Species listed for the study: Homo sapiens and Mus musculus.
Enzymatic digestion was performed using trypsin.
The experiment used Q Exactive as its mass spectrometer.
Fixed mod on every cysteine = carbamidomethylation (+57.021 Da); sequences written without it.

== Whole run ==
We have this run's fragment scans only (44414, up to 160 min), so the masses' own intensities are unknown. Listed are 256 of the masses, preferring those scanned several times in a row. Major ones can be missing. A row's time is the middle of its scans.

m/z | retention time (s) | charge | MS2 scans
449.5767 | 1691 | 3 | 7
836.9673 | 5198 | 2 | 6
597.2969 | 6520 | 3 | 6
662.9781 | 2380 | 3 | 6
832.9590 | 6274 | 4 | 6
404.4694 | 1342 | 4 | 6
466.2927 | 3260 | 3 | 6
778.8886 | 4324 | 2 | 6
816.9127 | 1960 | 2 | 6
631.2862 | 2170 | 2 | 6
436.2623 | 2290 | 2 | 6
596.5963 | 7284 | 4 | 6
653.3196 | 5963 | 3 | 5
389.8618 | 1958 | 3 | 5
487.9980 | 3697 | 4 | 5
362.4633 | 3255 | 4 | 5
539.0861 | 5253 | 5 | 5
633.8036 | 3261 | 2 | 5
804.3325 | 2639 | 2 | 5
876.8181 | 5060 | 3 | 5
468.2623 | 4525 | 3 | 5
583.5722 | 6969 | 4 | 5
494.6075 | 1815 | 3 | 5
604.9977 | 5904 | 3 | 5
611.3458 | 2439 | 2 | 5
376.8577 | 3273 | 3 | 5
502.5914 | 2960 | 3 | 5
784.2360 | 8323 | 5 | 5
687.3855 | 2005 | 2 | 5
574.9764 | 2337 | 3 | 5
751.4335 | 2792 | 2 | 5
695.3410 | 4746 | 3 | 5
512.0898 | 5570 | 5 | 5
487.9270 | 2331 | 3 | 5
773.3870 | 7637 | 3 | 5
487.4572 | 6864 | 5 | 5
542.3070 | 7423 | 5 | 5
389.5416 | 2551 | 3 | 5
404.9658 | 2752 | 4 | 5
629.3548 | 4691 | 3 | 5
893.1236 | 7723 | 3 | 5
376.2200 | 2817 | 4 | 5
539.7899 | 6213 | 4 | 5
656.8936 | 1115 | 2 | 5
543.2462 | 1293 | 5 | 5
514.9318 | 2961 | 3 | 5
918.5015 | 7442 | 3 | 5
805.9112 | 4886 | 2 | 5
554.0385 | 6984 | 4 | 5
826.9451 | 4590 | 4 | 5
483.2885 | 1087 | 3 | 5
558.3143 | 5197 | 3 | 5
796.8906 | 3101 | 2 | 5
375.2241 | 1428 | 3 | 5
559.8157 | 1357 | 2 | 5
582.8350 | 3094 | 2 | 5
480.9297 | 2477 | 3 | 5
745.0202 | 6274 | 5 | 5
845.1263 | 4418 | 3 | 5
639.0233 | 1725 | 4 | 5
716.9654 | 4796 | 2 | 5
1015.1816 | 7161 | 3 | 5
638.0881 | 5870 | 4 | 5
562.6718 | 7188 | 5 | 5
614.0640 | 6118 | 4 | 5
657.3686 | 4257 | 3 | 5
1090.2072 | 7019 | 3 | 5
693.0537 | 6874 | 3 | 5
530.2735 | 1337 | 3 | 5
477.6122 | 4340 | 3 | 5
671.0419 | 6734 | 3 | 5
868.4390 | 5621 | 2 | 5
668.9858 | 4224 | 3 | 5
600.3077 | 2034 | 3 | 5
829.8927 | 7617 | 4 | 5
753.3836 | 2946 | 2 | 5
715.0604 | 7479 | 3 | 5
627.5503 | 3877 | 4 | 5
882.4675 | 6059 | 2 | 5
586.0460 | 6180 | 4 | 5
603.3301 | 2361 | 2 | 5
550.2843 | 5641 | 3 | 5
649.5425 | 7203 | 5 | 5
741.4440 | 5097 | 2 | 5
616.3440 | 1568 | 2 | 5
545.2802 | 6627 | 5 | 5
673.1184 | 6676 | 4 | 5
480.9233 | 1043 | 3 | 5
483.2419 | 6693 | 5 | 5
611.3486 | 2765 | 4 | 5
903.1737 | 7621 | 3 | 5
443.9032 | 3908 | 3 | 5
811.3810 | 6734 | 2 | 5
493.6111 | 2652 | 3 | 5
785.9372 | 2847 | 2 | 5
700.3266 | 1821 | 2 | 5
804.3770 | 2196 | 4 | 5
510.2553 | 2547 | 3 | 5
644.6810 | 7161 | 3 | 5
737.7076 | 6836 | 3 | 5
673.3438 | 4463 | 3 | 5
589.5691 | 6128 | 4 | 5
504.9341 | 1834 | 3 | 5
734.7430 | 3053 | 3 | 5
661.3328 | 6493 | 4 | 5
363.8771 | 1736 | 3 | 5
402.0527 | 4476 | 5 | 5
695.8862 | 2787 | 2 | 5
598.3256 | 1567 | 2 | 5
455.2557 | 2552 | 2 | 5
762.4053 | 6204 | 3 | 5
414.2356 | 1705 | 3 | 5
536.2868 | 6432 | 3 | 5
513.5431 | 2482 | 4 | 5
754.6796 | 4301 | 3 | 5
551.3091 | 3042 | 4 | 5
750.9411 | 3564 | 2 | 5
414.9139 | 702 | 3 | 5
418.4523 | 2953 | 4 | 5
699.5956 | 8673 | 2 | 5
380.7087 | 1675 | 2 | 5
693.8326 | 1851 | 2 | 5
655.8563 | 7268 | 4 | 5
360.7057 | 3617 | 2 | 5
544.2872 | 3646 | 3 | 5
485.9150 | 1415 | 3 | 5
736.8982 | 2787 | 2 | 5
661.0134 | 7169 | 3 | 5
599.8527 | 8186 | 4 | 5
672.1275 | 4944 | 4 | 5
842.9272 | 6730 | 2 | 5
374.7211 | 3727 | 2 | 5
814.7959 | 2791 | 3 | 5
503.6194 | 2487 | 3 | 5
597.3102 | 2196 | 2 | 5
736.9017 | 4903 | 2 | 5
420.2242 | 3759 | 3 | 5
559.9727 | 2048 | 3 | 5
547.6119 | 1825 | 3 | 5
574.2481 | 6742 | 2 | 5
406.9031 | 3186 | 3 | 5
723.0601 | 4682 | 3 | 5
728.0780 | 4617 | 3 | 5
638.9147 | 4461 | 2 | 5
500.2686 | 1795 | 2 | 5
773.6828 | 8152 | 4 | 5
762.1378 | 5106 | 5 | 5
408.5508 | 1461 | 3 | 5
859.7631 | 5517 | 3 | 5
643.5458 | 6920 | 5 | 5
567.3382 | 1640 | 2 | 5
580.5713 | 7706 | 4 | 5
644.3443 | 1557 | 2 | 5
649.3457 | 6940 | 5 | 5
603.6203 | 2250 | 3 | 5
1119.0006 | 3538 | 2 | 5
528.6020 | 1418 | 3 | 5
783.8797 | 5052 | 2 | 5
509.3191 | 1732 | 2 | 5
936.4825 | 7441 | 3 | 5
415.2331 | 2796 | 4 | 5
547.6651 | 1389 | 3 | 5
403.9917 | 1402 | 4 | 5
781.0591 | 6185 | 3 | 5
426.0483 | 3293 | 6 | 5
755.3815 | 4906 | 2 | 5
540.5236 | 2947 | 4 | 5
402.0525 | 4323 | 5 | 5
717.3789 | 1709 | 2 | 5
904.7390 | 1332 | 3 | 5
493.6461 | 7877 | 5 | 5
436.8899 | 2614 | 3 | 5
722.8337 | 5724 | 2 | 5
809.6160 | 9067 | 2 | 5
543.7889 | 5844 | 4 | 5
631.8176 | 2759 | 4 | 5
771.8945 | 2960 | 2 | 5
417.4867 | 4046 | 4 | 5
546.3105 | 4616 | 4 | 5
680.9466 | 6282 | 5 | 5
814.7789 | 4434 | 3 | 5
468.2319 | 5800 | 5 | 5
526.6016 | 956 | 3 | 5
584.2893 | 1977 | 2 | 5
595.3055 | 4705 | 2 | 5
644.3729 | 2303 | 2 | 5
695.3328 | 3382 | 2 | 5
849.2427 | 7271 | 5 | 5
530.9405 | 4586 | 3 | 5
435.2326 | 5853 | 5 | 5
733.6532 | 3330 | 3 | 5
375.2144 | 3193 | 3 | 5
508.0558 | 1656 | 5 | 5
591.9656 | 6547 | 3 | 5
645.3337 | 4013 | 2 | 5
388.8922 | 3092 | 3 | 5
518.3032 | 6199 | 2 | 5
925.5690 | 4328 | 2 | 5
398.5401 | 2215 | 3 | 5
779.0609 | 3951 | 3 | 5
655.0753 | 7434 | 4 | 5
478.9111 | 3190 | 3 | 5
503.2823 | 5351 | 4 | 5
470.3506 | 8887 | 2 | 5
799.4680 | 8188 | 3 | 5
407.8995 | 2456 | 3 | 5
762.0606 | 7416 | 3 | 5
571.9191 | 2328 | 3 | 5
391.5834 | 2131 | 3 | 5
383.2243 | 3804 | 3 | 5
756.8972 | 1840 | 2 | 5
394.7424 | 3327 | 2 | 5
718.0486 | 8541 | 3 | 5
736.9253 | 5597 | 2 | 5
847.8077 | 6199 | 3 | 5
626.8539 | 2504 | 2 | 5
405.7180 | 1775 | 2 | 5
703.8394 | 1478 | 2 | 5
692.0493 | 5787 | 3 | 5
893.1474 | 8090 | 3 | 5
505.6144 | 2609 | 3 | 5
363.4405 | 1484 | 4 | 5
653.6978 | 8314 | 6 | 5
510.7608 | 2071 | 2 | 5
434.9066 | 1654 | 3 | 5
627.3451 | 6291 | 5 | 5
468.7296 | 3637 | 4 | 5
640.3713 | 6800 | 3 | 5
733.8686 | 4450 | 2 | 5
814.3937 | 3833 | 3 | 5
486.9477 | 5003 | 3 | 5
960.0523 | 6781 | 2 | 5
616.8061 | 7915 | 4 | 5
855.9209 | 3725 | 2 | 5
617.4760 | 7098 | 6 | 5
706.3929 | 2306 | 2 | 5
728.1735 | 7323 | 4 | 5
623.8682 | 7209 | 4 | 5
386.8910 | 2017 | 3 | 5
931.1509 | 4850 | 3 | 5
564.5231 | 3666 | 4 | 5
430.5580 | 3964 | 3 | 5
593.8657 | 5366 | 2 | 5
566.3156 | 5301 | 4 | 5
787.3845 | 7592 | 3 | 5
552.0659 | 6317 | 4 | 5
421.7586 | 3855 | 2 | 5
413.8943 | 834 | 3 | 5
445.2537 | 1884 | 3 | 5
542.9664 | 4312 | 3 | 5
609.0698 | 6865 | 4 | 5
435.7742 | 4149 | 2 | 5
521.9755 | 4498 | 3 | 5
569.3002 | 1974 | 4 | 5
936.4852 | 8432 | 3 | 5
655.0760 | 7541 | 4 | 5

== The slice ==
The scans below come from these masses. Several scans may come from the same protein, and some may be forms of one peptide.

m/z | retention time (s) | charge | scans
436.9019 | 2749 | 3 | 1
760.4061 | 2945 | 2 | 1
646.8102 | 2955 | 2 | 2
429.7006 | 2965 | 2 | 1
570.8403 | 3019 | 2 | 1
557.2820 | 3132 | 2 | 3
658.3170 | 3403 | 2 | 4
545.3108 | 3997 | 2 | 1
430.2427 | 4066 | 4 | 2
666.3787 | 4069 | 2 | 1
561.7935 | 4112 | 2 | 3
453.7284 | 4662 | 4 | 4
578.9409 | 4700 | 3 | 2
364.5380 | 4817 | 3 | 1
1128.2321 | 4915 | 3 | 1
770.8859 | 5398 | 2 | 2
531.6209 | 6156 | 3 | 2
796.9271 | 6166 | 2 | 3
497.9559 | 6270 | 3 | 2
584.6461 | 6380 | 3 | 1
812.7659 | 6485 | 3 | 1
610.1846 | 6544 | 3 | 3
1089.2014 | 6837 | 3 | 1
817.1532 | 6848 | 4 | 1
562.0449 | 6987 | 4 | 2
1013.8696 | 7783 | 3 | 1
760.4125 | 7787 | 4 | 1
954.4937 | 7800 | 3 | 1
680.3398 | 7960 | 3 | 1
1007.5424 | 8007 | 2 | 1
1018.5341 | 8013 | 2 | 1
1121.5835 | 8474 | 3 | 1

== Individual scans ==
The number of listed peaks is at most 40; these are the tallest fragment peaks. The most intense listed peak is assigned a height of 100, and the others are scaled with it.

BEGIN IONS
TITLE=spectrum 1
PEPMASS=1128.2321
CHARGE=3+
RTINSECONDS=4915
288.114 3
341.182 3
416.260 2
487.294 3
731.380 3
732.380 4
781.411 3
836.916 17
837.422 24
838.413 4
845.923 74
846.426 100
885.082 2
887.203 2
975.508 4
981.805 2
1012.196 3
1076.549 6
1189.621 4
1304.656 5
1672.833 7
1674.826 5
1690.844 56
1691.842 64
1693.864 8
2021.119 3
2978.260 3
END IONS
Peak assignments: no ion series assigned
Interpretation: not identified

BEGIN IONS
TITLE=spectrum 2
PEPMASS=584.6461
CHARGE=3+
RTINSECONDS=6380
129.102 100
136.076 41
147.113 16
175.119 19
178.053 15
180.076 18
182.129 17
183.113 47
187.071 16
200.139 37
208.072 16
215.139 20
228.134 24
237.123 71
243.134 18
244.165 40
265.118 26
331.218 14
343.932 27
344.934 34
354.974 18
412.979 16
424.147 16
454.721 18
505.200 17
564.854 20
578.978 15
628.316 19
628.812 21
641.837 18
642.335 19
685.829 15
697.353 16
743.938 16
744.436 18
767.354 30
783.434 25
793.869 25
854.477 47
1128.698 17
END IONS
Peak assignments: y1-H2O (129.10) | immonium Y (136.08) | y1 (147.11) | a2 (200.14) | b2 (228.13) | y2 (244.17) | y11++ (641.84) | y11++ isotope (642.34) | y12-H2O++ (697.35) | b7-H2O (767.35) | y6 (783.43) | y7 (854.48)
Interpretation: QVLEGEEIAYKFTPK - 90%

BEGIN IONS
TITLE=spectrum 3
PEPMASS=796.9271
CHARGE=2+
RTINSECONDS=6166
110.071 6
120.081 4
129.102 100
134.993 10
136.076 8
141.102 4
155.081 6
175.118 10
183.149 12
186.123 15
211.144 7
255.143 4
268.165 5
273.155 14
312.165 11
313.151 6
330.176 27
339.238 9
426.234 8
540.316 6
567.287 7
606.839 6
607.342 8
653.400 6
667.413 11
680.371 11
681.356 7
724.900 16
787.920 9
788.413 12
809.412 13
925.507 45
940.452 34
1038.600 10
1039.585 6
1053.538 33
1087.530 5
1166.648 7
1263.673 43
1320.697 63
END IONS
Peak assignments: immonium Y (136.08) | int. GP (155.08) | y1 (175.12) | int. PI-CO (183.15) | int. GK (186.12) | int. PI (211.14) | b3-H2O (255.14) | int. GPI (268.17) | b3 (273.16) | b4-H2O (312.17) | b4-NH3 (313.15) | b4 (330.18) | b6 (540.32) | y4 (567.29) | b7 (653.40) | y5 (680.37) | y12++ (724.90) | prec-H2O++ (787.92) | prec-NH3++ (788.41) | y6 (809.41) | y7 (940.45) | y8 (1053.54) | y10 (1263.67) | y11 (1320.70)
Interpretation: SGKGPILMELQTYR - 99%

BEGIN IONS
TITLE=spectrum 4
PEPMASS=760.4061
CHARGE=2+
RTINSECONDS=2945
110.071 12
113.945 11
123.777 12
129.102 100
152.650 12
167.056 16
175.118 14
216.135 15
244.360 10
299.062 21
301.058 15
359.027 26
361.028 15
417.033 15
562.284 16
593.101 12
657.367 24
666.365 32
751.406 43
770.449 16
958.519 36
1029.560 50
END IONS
Peak assignments: y1 (175.12) | int. SK (216.14) | b6 (562.28) | y6 (657.37) | y13++ (666.37) | prec-H2O++ (751.41) | y7 (770.45) | y9 (958.52) | y10 (1029.56)
Interpretation: TSSSKASTLQLGSPR - 90%

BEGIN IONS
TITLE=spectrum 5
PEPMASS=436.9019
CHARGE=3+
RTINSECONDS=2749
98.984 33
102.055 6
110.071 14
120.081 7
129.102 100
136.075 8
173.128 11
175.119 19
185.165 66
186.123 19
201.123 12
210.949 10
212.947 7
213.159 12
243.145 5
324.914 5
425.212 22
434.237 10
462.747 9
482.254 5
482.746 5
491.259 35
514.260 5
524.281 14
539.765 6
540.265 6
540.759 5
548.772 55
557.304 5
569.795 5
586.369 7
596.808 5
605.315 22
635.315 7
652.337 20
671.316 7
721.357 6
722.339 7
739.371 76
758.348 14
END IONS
Peak assignments: immonium Y (136.08) | y1 (175.12) | a2 (185.17) | int. GK (186.12) | b2 (213.16) | int. GGK (243.15) | y3 (425.21) | y7++ (434.24) | y8++ (462.75) | y9-H2O++ (482.25) | y9-NH3++ (482.75) | y9++ (491.26) | y4 (524.28) | y10-H2O++ (539.77) | y10-H2O++ isotope (540.27) | y10++ (548.77) | y11++ (605.32) | y5-NH3 (635.32) | y5 (652.34) | y6-H2O (721.36) | y6-NH3 (722.34) | y6 (739.37)
Interpretation: VLDGGKSQVSYR - 99%

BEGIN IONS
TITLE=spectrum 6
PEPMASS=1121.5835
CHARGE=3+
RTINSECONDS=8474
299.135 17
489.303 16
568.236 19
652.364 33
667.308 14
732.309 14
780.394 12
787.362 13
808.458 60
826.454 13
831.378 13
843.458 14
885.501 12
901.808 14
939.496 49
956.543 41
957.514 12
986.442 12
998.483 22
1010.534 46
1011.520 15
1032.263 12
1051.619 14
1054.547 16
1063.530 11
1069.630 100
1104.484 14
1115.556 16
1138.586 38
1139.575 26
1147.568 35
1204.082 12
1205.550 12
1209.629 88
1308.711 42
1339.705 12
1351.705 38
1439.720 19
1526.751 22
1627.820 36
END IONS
Peak assignments: int. PSN (299.14) | y5 (489.30) | int. PSNPGD (568.24) | y6 (652.36) | y8 (808.46) | b8 (843.46) | y9 (939.50) | b9 (956.54) | y20++ (998.48) | y10 (1010.53) | b10-H2O (1051.62) | b10 (1069.63) | y11 (1138.59) | y23++ (1147.57) | y24++ (1204.08) | y12 (1209.63) | y13 (1308.71) | y14 (1439.72) | y15 (1526.75) | y16 (1627.82)
Interpretation: LAKDSNTILLPSNPGDVTSMVAQAMGVYGALTK - 90%

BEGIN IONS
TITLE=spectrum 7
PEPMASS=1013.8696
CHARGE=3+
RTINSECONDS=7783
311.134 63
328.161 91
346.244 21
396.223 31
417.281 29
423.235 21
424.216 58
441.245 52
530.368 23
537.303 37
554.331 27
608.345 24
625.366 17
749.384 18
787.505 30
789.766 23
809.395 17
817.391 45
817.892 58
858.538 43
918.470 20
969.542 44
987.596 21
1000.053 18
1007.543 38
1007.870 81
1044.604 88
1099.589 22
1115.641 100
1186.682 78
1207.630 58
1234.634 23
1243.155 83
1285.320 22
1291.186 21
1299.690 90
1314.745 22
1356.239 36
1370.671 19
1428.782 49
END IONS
Peak assignments: b3-NH3 (311.13) | b3 (328.16) | y3 (346.24) | y4 (417.28) | b4-H2O (423.24) | b4-NH3 (424.22) | b4 (441.25) | y5 (530.37) | b5-NH3 (537.30) | b5 (554.33) | b6-NH3 (608.35) | b6 (625.37) | b14++ (749.38) | y8 (787.51) | y9 (858.54) | b17-NH3++ (918.47) | y10 (987.60) | prec-H2O+++ (1007.54) | prec-NH3+++ (1007.87) | y11 (1044.60) | y22++ (1099.59) | y12 (1115.64) | y13 (1186.68) | y24++ (1207.63) | y25-NH3++ (1234.63) | y25++ (1243.16) | y26-NH3++ (1291.19) | y26++ (1299.69) | y14 (1314.75) | y27++ (1356.24) | y15 (1428.78)
Interpretation: QAQILASEAEKAEQINQAAGEASAVLAKAK picked at isotope +1 - 90%

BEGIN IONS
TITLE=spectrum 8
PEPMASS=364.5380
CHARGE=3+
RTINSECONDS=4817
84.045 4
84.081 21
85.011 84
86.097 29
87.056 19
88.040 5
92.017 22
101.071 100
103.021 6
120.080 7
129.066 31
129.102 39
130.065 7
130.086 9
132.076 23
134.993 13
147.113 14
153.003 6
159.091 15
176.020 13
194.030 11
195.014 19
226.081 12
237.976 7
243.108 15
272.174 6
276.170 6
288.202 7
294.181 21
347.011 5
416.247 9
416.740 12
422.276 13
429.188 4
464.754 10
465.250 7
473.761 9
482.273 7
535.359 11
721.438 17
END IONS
Peak assignments: immonium Q-NH3 (84.05) | immonium K-NH3 (84.08) | immonium L/I (86.10) | immonium N (87.06) | a2 (101.07) | immonium F (120.08) | b2 (129.07) | y1-H2O (129.10) | y1-NH3 (130.09) | y1 (147.11) | immonium W (159.09) | b3-NH3 (226.08) | b3 (243.11) | y2-H2O (276.17) | y2 (294.18) | y6-NH3++ (416.74) | y3 (422.28) | int. NQW (429.19) | y7-NH3++ (473.76) | y7++ (482.27) | y4 (535.36) | y5 (721.44)
Interpretation: GANQWIKFK - 99%

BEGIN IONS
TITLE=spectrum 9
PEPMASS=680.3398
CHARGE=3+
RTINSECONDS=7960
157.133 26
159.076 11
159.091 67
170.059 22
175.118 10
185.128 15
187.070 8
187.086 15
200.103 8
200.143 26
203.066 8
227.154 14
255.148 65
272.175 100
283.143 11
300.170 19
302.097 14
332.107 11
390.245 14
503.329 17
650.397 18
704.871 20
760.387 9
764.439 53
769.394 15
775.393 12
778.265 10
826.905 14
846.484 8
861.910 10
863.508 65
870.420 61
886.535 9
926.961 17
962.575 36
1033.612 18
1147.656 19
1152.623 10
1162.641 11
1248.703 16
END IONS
Peak assignments: immonium W (159.09) | int. SD (203.07) | a2 (272.18) | b2 (300.17) | int. SDE (332.11) | y3 (390.25) | y4 (503.33) | y5 (650.40) | y12++ (704.87) | y13-H2O++ (760.39) | y6 (764.44) | y13++ (769.39) | y14++ (826.91) | y7-NH3 (846.48) | y15-NH3++ (861.91) | y7 (863.51) | y15++ (870.42) | y16++ (926.96) | y8 (962.58) | y9 (1033.61) | y10 (1147.66) | y11 (1248.70)
Interpretation: WLSDECTNAVVNFLSRK - 99%

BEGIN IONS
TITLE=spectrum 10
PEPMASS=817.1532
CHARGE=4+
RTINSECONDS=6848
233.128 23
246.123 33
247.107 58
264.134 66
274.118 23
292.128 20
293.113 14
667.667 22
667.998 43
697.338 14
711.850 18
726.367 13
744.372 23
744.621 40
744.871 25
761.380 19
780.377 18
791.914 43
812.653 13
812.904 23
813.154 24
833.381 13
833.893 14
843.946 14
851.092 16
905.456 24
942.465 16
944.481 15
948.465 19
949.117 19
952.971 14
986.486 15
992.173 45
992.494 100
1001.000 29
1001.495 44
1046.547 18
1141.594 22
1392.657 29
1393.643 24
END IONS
Peak assignments: a2 (264.13) | b2-H2O (274.12) | b2 (292.13) | y25++++ (744.37) | y25++++ isotope (744.62) | y25++++ 2nd isotope (744.87) | y13++ (791.91) | prec-H2O++++ (812.65) | prec-NH3++++ (812.90) | prec-NH3++++ isotope (813.15) | b14-H2O++ (833.38) | y23+++ (905.46) | y25+++ (992.17) | y9 (1141.59)
Interpretation: QYPYNNLYLERGGDPSKEPERVVHYEI - 60%; or something unlisted - 40%

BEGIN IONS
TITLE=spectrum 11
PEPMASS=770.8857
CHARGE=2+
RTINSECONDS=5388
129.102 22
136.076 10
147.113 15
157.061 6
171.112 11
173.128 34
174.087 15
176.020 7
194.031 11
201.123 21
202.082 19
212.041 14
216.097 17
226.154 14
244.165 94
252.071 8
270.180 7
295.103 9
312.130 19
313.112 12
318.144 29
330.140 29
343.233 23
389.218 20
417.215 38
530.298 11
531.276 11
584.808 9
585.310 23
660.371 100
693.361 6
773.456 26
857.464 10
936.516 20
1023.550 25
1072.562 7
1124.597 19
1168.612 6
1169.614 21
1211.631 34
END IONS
Peak assignments: y1-H2O (129.10) | immonium Y (136.08) | y1 (147.11) | a2 (174.09) | b2 (202.08) | int. SQ (216.10) | y2-H2O (226.15) | y2 (244.17) | b3-H2O (312.13) | b3-NH3 (313.11) | int. PGY (318.14) | b3 (330.14) | y3 (343.23) | int. PGYV (417.22) | y6 (660.37) | y7 (773.46) | y8 (936.52) | y9 (1023.55) | y10 (1124.60) | y11 (1211.63)
Interpretation: NSQSTSYLPGYVPK - 99%

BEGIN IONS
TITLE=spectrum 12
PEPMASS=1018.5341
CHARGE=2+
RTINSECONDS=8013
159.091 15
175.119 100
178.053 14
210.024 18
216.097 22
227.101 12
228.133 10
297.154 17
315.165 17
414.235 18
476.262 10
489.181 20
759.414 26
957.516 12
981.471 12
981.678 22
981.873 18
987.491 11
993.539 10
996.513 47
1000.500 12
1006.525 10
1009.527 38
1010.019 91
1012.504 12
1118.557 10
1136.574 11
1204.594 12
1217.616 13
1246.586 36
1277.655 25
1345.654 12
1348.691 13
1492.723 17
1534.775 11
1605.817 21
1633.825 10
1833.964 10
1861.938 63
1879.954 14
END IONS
Peak assignments: immonium W (159.09) | y1 (175.12) | b2 (216.10) | b3-H2O (297.15) | b3 (315.17) | b4 (414.24) | y6 (759.41) | prec-H2O++ (1009.53) | prec-NH3++ (1010.02) | y10-NH3 (1246.59) | b11 (1277.66) | y11-NH3 (1345.65) | b12 (1348.69) | y12-NH3 (1492.72) | b13 (1534.78) | y13-NH3 (1605.82) | b14 (1633.83) | b16 (1861.94)
Interpretation: NTVVLFVPQQEAWVVER and a sodium ion in place of a proton (+21.982 Da), position not fixed by the fragments - 90%

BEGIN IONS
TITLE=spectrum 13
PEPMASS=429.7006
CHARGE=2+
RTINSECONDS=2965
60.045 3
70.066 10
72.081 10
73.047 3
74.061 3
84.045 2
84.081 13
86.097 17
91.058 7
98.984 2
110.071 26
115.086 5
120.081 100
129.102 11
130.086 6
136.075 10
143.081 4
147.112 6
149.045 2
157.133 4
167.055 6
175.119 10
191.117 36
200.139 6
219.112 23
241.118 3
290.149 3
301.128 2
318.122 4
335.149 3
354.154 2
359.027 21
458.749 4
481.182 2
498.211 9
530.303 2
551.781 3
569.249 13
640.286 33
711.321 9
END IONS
Peak assignments: int. AA-CO (115.09) | immonium F (120.08) | immonium Y (136.08) | int. AA (143.08) | y1 (175.12) | a2 (191.12) | b2 (219.11) | b3 (290.15) | y2-NH3 (318.12) | y2 (335.15) | y3-NH3 (481.18) | y3 (498.21) | y4 (569.25) | y5 (640.29) | y6 (711.32)
Interpretation: FAAAYCR - 99%

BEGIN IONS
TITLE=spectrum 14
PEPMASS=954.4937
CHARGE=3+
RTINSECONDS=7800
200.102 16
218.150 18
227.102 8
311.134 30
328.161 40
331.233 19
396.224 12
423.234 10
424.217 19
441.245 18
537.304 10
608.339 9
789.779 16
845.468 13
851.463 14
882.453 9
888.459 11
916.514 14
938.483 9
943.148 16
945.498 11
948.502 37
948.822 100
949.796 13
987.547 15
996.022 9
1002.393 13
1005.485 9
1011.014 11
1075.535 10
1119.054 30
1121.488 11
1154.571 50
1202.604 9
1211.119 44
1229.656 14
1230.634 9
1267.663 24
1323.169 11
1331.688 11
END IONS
Peak assignments: b2 (200.10) | y2 (218.15) | b3-NH3 (311.13) | b3 (328.16) | y3 (331.23) | y9++ (423.23) | b4-NH3 (424.22) | b4 (441.25) | b5-NH3 (537.30) | b6-NH3 (608.34) | y9 (845.47) | y10 (916.51) | prec-NH3+++ (948.82) | y11 (987.55) | y20++ (1011.01) | y21++ (1075.54) | y22++ (1119.05) | y23++ (1154.57) | y24-NH3++ (1202.60) | y24++ (1211.12) | y13 (1229.66) | y25++ (1267.66) | y26-NH3++ (1323.17) | y26++ (1331.69)
Interpretation: QAQILASEAEKAEQINQAAGEASAVLAK with a sodium ion in place of a proton (+21.982 Da); the site is not settled - 40%; or something unlisted - 60%

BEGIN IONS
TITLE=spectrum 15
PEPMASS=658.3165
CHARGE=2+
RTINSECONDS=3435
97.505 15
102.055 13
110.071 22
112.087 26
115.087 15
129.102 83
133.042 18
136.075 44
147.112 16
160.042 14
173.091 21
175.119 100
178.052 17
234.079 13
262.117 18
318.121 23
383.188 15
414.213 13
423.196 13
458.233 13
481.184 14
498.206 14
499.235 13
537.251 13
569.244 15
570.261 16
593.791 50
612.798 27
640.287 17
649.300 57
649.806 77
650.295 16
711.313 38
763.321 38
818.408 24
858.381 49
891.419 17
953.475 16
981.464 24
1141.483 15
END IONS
Relative to scan 13, this peptide measures about 457.23 Da heavier. Shared peaks include scan 13's y1, y3, y4, y5 and y6.
Peak assignments: a1 (102.06) | immonium R-NH3 (112.09) | immonium C(cam) (133.04) | immonium Y (136.08) | a2 (173.09) | y1 (175.12) | y2-NH3 (318.12) | b4 (458.23) | y3-NH3 (481.18) | y3 (498.21) | y8-NH3++ (499.24) | y4 (569.24) | y10++ (593.79) | y5 (640.29) | prec-H2O++ (649.30) | prec-NH3++ (649.81) | y6 (711.31) | b8 (818.41) | y7 (858.38) | a9 (953.48) | b9 (981.46) | b10 (1141.48)
Interpretation: EATRFAAAYCR - 99%

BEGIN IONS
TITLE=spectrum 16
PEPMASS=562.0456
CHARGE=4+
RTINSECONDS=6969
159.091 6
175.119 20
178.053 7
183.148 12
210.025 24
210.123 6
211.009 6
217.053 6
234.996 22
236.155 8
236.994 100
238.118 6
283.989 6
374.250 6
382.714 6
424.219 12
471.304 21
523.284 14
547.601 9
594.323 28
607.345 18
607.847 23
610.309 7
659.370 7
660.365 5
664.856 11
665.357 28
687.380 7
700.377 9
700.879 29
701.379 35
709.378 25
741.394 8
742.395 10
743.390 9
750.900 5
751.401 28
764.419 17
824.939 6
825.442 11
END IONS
Peak assignments: y1 (175.12) | y4++ (236.16) | y3 (374.25) | y4 (471.30)
Interpretation: QLFSDEKNGQAAQAPSTPAKR picked at isotope +1 - 45%; or SGYLSSERLIPQRVMDQHK picked at isotope +1 - 5%; or QLFSDEKN(+0.98)GQAAQAPSTPAKR - 5%; or something unlisted - 45%

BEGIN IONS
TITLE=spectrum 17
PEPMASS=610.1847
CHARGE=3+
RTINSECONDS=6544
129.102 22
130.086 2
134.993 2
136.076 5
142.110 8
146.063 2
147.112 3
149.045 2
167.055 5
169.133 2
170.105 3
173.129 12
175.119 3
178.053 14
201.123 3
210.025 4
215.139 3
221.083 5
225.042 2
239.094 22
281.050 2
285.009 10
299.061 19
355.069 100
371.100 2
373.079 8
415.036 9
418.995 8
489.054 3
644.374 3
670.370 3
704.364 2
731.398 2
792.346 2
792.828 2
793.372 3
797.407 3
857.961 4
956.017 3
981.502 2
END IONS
Peak assignments: no ion series assigned
Interpretation: no peptide assigned

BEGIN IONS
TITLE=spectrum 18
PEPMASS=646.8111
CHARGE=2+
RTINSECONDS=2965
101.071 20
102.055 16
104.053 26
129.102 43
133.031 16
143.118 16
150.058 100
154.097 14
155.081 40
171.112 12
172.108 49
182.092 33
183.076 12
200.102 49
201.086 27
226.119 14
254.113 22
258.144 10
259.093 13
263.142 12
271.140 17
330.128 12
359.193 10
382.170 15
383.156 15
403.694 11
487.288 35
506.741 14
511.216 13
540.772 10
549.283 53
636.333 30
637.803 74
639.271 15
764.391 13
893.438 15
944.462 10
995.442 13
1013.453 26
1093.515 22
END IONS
Peak assignments: a1 (101.07) | immonium E (102.06) | immonium M (104.05) | int. GI-CO (143.12) | y1 (150.06) | int. GI (171.11) | a2 (172.11) | b2-H2O (182.09) | b2-NH3 (183.08) | b2 (200.10) | int. AE (201.09) | b3-NH3 (254.11) | int. SGI (258.14) | int. EE (259.09) | y2 (263.14) | b3 (271.14) | int. AEE (330.13) | int. TSGI (359.19) | b4-H2O (382.17) | b4-NH3 (383.16) | b10-H2O++ (506.74) | b5-H2O (511.22) | y6 (636.33) | prec-H2O++ (637.80) | b6-H2O (639.27) | y7 (764.39) | y8 (893.44) | b10-NH3 (1013.45) | y10 (1093.52)
Interpretation: QAAEEQKTSGIM - 99%

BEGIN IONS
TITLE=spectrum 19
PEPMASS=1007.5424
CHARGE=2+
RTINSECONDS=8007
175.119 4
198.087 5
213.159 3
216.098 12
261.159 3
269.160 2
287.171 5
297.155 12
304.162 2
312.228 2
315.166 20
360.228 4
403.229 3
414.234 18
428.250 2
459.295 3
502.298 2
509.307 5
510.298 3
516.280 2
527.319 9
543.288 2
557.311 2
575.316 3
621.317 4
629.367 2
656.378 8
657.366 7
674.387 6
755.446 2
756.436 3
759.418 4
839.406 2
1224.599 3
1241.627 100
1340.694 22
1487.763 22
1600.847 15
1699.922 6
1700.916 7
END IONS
Compared with scan 12, the neutral mass is about 21.98 Da lighter. Recurring here: that scan's b2, b3, b4, y1 and y6.
Peak assignments: y1 (175.12) | b2-H2O (198.09) | int. VL (213.16) | b2 (216.10) | int. LF (261.16) | a3 (287.17) | b3-H2O (297.16) | y2 (304.16) | int. VVL (312.23) | b3 (315.17) | int. VLF (360.23) | y3 (403.23) | b4 (414.23) | int. VVLF (459.30) | y4 (502.30) | b5-H2O (509.31) | b5 (527.32) | y10++ (621.32) | b6-H2O (656.38) | b6-NH3 (657.37) | b6 (674.39) | b7-H2O (755.45) | y6 (759.42) | y10-NH3 (1224.60) | y10 (1241.63) | y11 (1340.69) | y12 (1487.76) | y13 (1600.85) | y14 (1699.92) | y14 isotope (1700.92)
Interpretation: NTVVLFVPQQEAWVVER - 99%

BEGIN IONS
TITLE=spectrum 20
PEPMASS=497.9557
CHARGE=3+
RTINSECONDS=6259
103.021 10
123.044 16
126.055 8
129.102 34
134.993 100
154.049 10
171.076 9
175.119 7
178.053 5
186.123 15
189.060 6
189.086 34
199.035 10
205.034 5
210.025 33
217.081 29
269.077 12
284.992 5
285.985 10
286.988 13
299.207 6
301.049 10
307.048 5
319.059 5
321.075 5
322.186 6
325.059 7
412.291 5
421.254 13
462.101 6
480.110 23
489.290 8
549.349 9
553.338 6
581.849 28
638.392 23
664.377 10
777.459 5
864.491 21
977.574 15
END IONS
Peak assignments: y1 (175.12) | a2 (189.09) | b2 (217.08) | int. LGK (299.21) | y2 (322.19) | int. LGKL (412.29) | y3 (421.25) | y8++ (489.29) | y4 (549.35) | y9++ (553.34) | y10++ (581.85) | y11++ (638.39) | y5 (664.38) | y6 (777.46) | y7 (864.49) | y8 (977.57)
Interpretation: SELGKLSLDKVFR - 99%

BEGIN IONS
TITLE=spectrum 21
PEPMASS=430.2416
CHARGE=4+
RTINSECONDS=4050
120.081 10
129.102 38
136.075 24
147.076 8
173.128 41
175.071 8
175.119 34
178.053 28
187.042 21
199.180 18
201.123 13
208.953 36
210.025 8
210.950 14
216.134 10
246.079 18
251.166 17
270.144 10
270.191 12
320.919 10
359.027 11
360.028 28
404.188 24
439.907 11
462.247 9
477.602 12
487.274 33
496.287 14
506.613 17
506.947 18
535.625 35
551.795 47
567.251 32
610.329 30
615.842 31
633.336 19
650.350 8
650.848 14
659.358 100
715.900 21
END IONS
Peak assignments: int. SS-CO (147.08) | a2 (173.13) | int. SS (175.07) | y1 (175.12) | b2 (201.12) | int. SK (216.13) | b3-H2O (270.14) | y11+++ (439.91) | y12+++ (477.60) | y8++ (487.27) | y13+++ (506.61) | y13+++ isotope (506.95) | y14+++ (535.63) | y9++ (551.80) | y10++ (615.84) | y11-H2O++ (650.35) | y11-NH3++ (650.85) | y11++ (659.36) | y12++ (715.90)
Interpretation: ISSLSKEGLIERTER - 99%
Another precursor seems to contribute: RLPENLYNDR/3 at m/z 430.56, with b2 (270.19) | y3 (404.19) | b4 (496.29) | y4 (567.25) | b5 (610.33)

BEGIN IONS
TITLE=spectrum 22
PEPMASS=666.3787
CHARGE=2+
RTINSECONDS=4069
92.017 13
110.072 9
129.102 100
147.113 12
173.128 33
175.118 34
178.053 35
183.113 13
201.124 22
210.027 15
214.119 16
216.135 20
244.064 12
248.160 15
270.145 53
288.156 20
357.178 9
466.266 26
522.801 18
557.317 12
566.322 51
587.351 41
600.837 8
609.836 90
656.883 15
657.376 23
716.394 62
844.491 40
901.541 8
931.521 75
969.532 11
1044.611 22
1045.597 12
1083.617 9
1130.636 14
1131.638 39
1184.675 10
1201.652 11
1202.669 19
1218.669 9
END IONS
Against scan 21, this peptide measures about 386.19 Da lighter. Shared peaks include scan 21's b2 and y1. Shifted by that mass, divided by the ion's charge: that scan's y11++ to 466.27 (y8++ here), y12++ to 522.80 (y9++ here).
Peak assignments: a2 (173.13) | y1 (175.12) | b2-H2O (183.11) | b2 (201.12) | int. SK (216.14) | b3-H2O (270.15) | b3 (288.16) | y8++ (466.27) | y9++ (522.80) | y10-H2O++ (557.32) | y10++ (566.32) | y5 (587.35) | y11-H2O++ (600.84) | y11++ (609.84) | prec-H2O++ (657.38) | y6 (716.39) | y7 (844.49) | y8 (931.52) | y9 (1044.61) | y10 (1131.64) | y11-NH3 (1201.65) | y11 (1218.67)
Interpretation: ISSLSKEGLIER - 99%

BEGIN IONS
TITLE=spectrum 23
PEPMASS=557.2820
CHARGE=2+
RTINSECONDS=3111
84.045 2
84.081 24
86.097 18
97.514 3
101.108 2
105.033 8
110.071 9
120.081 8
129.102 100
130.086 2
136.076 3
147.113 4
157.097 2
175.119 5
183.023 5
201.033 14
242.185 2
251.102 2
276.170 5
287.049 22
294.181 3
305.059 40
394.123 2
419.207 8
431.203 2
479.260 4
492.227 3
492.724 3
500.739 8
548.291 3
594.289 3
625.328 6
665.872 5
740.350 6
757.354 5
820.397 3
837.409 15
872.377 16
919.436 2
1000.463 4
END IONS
Peak assignments: immonium K-NH3 (84.08) | immonium L/I (86.10) | immonium K (101.11) | immonium F (120.08) | y1-H2O (129.10) | y1-NH3 (130.09) | immonium Y (136.08) | y1 (147.11) | b2 (242.19) | y2-H2O (276.17) | y2 (294.18) | int. DYD (394.12) | y4 (479.26) | y8-NH3++ (492.23) | y8-NH3++ isotope (492.72) | y8++ (500.74) | y5 (594.29) | y6 (757.35) | y7 (872.38) | y8 (1000.46)
Interpretation: IKDYDANFK - 99%

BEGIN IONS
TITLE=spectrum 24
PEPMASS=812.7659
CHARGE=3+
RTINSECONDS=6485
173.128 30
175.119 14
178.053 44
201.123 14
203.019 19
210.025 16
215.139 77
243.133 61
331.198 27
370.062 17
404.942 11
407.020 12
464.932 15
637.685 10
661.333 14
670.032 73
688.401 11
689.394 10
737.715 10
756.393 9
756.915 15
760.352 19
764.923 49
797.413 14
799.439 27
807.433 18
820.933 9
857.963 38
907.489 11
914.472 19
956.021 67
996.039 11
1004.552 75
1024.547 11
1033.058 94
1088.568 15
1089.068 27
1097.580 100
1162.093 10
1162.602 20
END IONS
Peak assignments: int. VT-CO (173.13) | y1 (175.12) | int. VT (201.12) | a2 (215.14) | b2 (243.13) | y12++ (756.92) | y6 (799.44) | y13++ (807.43) | y14++ (857.96) | y15++ (907.49) | y7 (914.47) | y16++ (956.02) | y17-NH3++ (996.04) | y17++ (1004.55) | y18-NH3++ (1024.55) | y18++ (1033.06) | y19-H2O++ (1088.57) | y19-NH3++ (1089.07) | y19++ (1097.58) | y20++ (1162.09) | y20++ isotope (1162.60)
Interpretation: LEEGPPVTTVLTREDGLKYYR - 99%

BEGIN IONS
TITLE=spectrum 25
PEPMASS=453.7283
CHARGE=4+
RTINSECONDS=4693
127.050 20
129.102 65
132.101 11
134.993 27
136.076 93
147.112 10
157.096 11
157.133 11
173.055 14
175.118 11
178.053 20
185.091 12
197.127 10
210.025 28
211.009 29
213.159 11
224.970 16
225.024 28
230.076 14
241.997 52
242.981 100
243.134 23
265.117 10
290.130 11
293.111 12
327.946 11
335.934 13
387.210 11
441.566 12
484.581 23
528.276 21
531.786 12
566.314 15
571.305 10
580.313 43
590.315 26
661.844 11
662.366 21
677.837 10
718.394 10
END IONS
Peak assignments: y1 (132.10) | immonium Y (136.08) | b3 (230.08) | y2-H2O (243.13) | y13+++ (528.28) | y9++ (571.31)
Interpretation: GGDPSKEPERVVHYEI - 60%; or something unlisted - 40%

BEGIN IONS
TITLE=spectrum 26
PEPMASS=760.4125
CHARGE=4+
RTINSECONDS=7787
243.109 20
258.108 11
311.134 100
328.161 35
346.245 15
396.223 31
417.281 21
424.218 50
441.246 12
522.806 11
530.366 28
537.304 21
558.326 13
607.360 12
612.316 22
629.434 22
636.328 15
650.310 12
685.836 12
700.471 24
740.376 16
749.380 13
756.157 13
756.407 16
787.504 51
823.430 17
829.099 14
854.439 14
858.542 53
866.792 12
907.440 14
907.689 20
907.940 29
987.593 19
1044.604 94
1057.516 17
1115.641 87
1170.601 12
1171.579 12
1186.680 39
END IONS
Peak assignments: int. NQ (243.11) | int. EQ (258.11) | b3-NH3 (311.13) | b3 (328.16) | y3 (346.25) | y4 (417.28) | b4-NH3 (424.22) | b4 (441.25) | y11++ (522.81) | y5 (530.37) | b5-NH3 (537.30) | y12++ (558.33) | b6-H2O (607.36) | b12-NH3++ (612.32) | y6 (629.43) | y7 (700.47) | b14-H2O++ (740.38) | b14++ (749.38) | prec-NH3++++ (756.16) | prec-NH3++++ isotope (756.41) | y8 (787.50) | b8-H2O (823.43) | y25+++ (829.10) | b16-NH3++ (854.44) | y9 (858.54) | y26+++ (866.79) | y11 (1044.60) | y12 (1115.64) | y13 (1186.68)
Interpretation: QAQILASEAEKAEQINQAAGEASAVLAKAK - 90%

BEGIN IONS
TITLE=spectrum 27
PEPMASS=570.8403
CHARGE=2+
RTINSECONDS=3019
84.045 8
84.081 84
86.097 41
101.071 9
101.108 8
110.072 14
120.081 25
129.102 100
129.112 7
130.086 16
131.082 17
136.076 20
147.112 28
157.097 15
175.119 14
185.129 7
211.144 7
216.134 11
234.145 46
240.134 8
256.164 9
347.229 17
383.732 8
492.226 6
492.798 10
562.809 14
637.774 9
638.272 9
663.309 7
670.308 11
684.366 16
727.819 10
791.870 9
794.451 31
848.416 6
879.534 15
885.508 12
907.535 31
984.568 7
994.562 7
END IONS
Peak assignments: immonium E-H2O (84.05) | immonium K-NH3 (84.08) | immonium L/I (86.10) | immonium K (101.11) | a2 (129.10) | immonium R (129.11) | y1-NH3 (130.09) | y1 (147.11) | b2 (157.10) | y2-H2O (216.13) | y2 (234.15) | b3 (256.16) | y3 (347.23) | y9++ (492.80) | b8 (794.45) | a9 (879.53) | y8 (885.51) | b9 (907.54) | y9 (984.57) | b10 (994.56)
Interpretation: GVVGREPVLSK - 99%

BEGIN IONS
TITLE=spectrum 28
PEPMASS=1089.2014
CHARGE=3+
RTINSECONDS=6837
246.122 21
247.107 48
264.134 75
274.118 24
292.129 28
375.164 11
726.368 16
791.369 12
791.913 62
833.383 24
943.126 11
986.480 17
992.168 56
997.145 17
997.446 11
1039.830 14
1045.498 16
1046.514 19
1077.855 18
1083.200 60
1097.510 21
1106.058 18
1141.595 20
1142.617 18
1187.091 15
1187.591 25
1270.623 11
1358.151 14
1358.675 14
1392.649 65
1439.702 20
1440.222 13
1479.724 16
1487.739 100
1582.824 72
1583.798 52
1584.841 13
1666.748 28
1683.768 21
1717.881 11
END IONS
Peak assignments: a2 (264.13) | b2-H2O (274.12) | b2 (292.13) | int. PYN (375.16) | y13++ (791.91) | b14-H2O++ (833.38) | y26+++ (1046.51) | prec-H2O+++ (1083.20) | y9 (1141.60) | y20++ (1187.09) | y20++ isotope (1187.59) | y25++ (1487.74) | y13 (1582.82) | b14-NH3 (1666.75) | b14 (1683.77)
Interpretation: QYPYNNLYLERGGDPSKEPERVVHYEI - 60%; or something unlisted - 40%

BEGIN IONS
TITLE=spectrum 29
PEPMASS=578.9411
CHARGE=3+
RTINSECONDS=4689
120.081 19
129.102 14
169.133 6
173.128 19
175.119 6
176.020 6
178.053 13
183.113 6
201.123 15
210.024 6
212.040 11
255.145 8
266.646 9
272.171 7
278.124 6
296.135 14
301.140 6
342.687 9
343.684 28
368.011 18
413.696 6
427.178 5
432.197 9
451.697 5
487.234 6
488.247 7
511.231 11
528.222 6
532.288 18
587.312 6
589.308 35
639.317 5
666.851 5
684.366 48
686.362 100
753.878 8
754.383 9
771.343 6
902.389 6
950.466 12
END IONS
Peak assignments: immonium F (120.08) | y1 (175.12) | y2-NH3 (255.15) | y4++ (266.65) | y2 (272.17) | b3-H2O (278.12) | b3 (296.14) | y6++ (343.68) | b4 (427.18) | b8++ (451.70) | b5 (528.22) | y4 (532.29) | y5 (589.31) | y6 (686.36) | b7 (771.34) | b8 (902.39)
Interpretation: ASHMTKDMFPGPYPR - 99%

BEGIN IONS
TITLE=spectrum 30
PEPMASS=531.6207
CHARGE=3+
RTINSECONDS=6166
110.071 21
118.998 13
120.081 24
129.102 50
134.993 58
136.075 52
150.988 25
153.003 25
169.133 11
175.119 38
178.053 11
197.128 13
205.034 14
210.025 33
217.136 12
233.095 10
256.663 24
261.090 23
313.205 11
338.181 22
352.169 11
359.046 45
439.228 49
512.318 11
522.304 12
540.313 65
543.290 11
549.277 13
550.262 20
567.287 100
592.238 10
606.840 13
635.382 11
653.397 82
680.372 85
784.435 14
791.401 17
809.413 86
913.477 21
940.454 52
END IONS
The same neutral mass as scan 3, in a different charge state and at about the same time. Recurring here: that scan's b6, b7, y1, y4, y5, y6 and y7.
Peak assignments: immonium Y (136.08) | y1 (175.12) | int. ME-CO (233.10) | int. ME (261.09) | y2 (338.18) | y3 (439.23) | a6 (512.32) | b6-H2O (522.30) | b6 (540.31) | y4-H2O (549.28) | y4-NH3 (550.26) | y4 (567.29) | b7-H2O (635.38) | b7 (653.40) | y5 (680.37) | b8 (784.44) | y6-H2O (791.40) | y6 (809.41) | b9 (913.48) | y7 (940.45)
Interpretation: SGKGPILMELQTYR - 99%

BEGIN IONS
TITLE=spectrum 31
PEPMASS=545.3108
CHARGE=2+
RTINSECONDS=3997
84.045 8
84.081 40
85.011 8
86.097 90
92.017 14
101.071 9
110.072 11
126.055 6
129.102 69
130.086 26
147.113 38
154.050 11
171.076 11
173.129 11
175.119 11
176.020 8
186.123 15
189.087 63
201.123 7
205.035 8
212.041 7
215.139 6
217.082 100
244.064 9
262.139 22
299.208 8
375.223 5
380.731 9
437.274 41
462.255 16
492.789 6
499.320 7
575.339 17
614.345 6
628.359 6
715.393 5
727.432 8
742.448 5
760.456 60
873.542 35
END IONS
Compared with scan 20, this peptide measures about 402.24 Da lighter. Shared peaks include scan 20's b2. Shifted by that mass: that scan's y4 to 147.11 (y1 here), y5 to 262.14 (y2 here), y6 to 375.22 (y3 here), y7 to 462.26 (y4 here), y8 to 575.34 (y5 here).
Peak assignments: immonium E-H2O (84.05) | immonium K-NH3 (84.08) | immonium L/I (86.10) | y1-H2O (129.10) | y1-NH3 (130.09) | y1 (147.11) | int. LS-CO (173.13) | int. GK (186.12) | a2 (189.09) | int. LS (201.12) | b2 (217.08) | y2 (262.14) | int. LGK (299.21) | y3 (375.22) | y7++ (380.73) | y8++ (437.27) | y4 (462.26) | y9-H2O++ (492.79) | y5 (575.34) | b7 (715.39) | y7-H2O (742.45) | y7 (760.46) | y8 (873.54)
Interpretation: SELGKLSLDK - 99%

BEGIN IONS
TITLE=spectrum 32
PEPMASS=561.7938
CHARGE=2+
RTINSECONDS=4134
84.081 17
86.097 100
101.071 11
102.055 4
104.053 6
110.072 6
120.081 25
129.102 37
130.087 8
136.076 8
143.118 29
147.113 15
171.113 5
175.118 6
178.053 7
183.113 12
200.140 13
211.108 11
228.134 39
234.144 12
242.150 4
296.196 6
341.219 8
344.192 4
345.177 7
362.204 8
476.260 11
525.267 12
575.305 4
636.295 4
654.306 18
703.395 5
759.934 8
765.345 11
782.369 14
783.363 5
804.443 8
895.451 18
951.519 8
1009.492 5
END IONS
Peak assignments: no ion series assigned
Interpretation: unidentified

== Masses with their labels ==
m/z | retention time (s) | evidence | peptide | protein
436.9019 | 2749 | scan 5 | VLDGGKSQVSYR | ITGB4
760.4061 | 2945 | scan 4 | TSSSKASTLQLGSPR | FASTKD5
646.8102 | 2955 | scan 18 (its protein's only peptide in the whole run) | QAAEEQKTSGIM | COX14 (rests on one peptide)
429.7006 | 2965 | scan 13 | FAAAYCR | PDHA1
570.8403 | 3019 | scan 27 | GVVGREPVLSK | POLDIP2
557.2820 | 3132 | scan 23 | IKDYDANFK | MRPL45
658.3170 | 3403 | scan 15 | EATRFAAAYCR | PDHA1
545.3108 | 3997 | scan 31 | SELGKLSLDK | STOML2
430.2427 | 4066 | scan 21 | ISSLSKEGLIERTER | MRPL45
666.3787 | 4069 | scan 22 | ISSLSKEGLIER | MRPL45
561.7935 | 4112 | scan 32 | unlabelled | -
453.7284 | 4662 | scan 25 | GGDPSKEPERVVHYEI (uncertain) | NDUFB8, if the peptide is right
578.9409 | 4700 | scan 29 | ASHMTKDMFPGPYPR | NDUFB8
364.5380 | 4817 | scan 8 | GANQWIKFK | PDHA1
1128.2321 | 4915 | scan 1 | unlabelled | -
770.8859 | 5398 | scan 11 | NSQSTSYLPGYVPK | MRPL21
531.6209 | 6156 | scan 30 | SGKGPILMELQTYR | PDHA1 (or a close relative)
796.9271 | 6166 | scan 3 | SGKGPILMELQTYR | PDHA1 (or a close relative)
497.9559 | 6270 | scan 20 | SELGKLSLDKVFR | STOML2
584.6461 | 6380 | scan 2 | QVLEGEEIAYKFTPK | LMNB2
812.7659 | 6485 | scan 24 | LEEGPPVTTVLTREDGLKYYR | PDHA1
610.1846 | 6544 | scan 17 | unlabelled | -
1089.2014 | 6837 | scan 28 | QYPYNNLYLERGGDPSKEPERVVHYEI (uncertain) | NDUFB8, if the peptide is right
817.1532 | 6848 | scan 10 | QYPYNNLYLERGGDPSKEPERVVHYEI (uncertain) | NDUFB8, if the peptide is right
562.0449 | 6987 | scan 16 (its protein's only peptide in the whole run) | QLFSDEKNGQAAQAPSTPAKR picked at isotope +1 (only a guess) | Brsk2, if the peptide is right (rests on one peptide)
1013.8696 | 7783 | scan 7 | QAQILASEAEKAEQINQAAGEASAVLAKAK picked at isotope +1 | STOML2
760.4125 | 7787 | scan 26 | QAQILASEAEKAEQINQAAGEASAVLAKAK | STOML2
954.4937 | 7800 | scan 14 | QAQILASEAEKAEQINQAAGEASAVLAK with a sodium ion in place of a proton (+21.982 Da) (unlocalised) (only a guess) | STOML2, if the peptide is right
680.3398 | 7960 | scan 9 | WLSDECTNAVVNFLSRK | ECI2
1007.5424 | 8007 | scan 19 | NTVVLFVPQQEAWVVER | STOML2
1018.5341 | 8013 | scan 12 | NTVVLFVPQQEAWVVER with a sodium ion in place of a proton (+21.982 Da); the site is not settled | STOML2
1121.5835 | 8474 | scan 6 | LAKDSNTILLPSNPGDVTSMVAQAMGVYGALTK | STOML2

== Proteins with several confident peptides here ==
- Scans 3, 8, 13, 15, 24 and 30: 5 peptides of Pyruvate dehydrogenase E1 component subunit alpha, somatic form, mitochondrial (PDHA1, P08559). These scans cover residues 46-66, 264-288 and 379-387 of its 390 residues. 1 of the peptides could also come from a close relative.
- Scans 6, 7, 12, 19, 20, 26 and 31: 5 peptides of Stomatin-like protein 2, mitochondrial (STOML2, Q9UJZ1). These scans cover residues 35-51, 136-148, 223-252 and 289-321 of its 356 residues. Scan 14 may belong here too.
- Scans 21, 22 and 23: 3 peptides of Large ribosomal subunit protein mL45 (MRPL45, Q9BRJ2). These scans cover residues 97-111 and 125-133 of its 306 residues.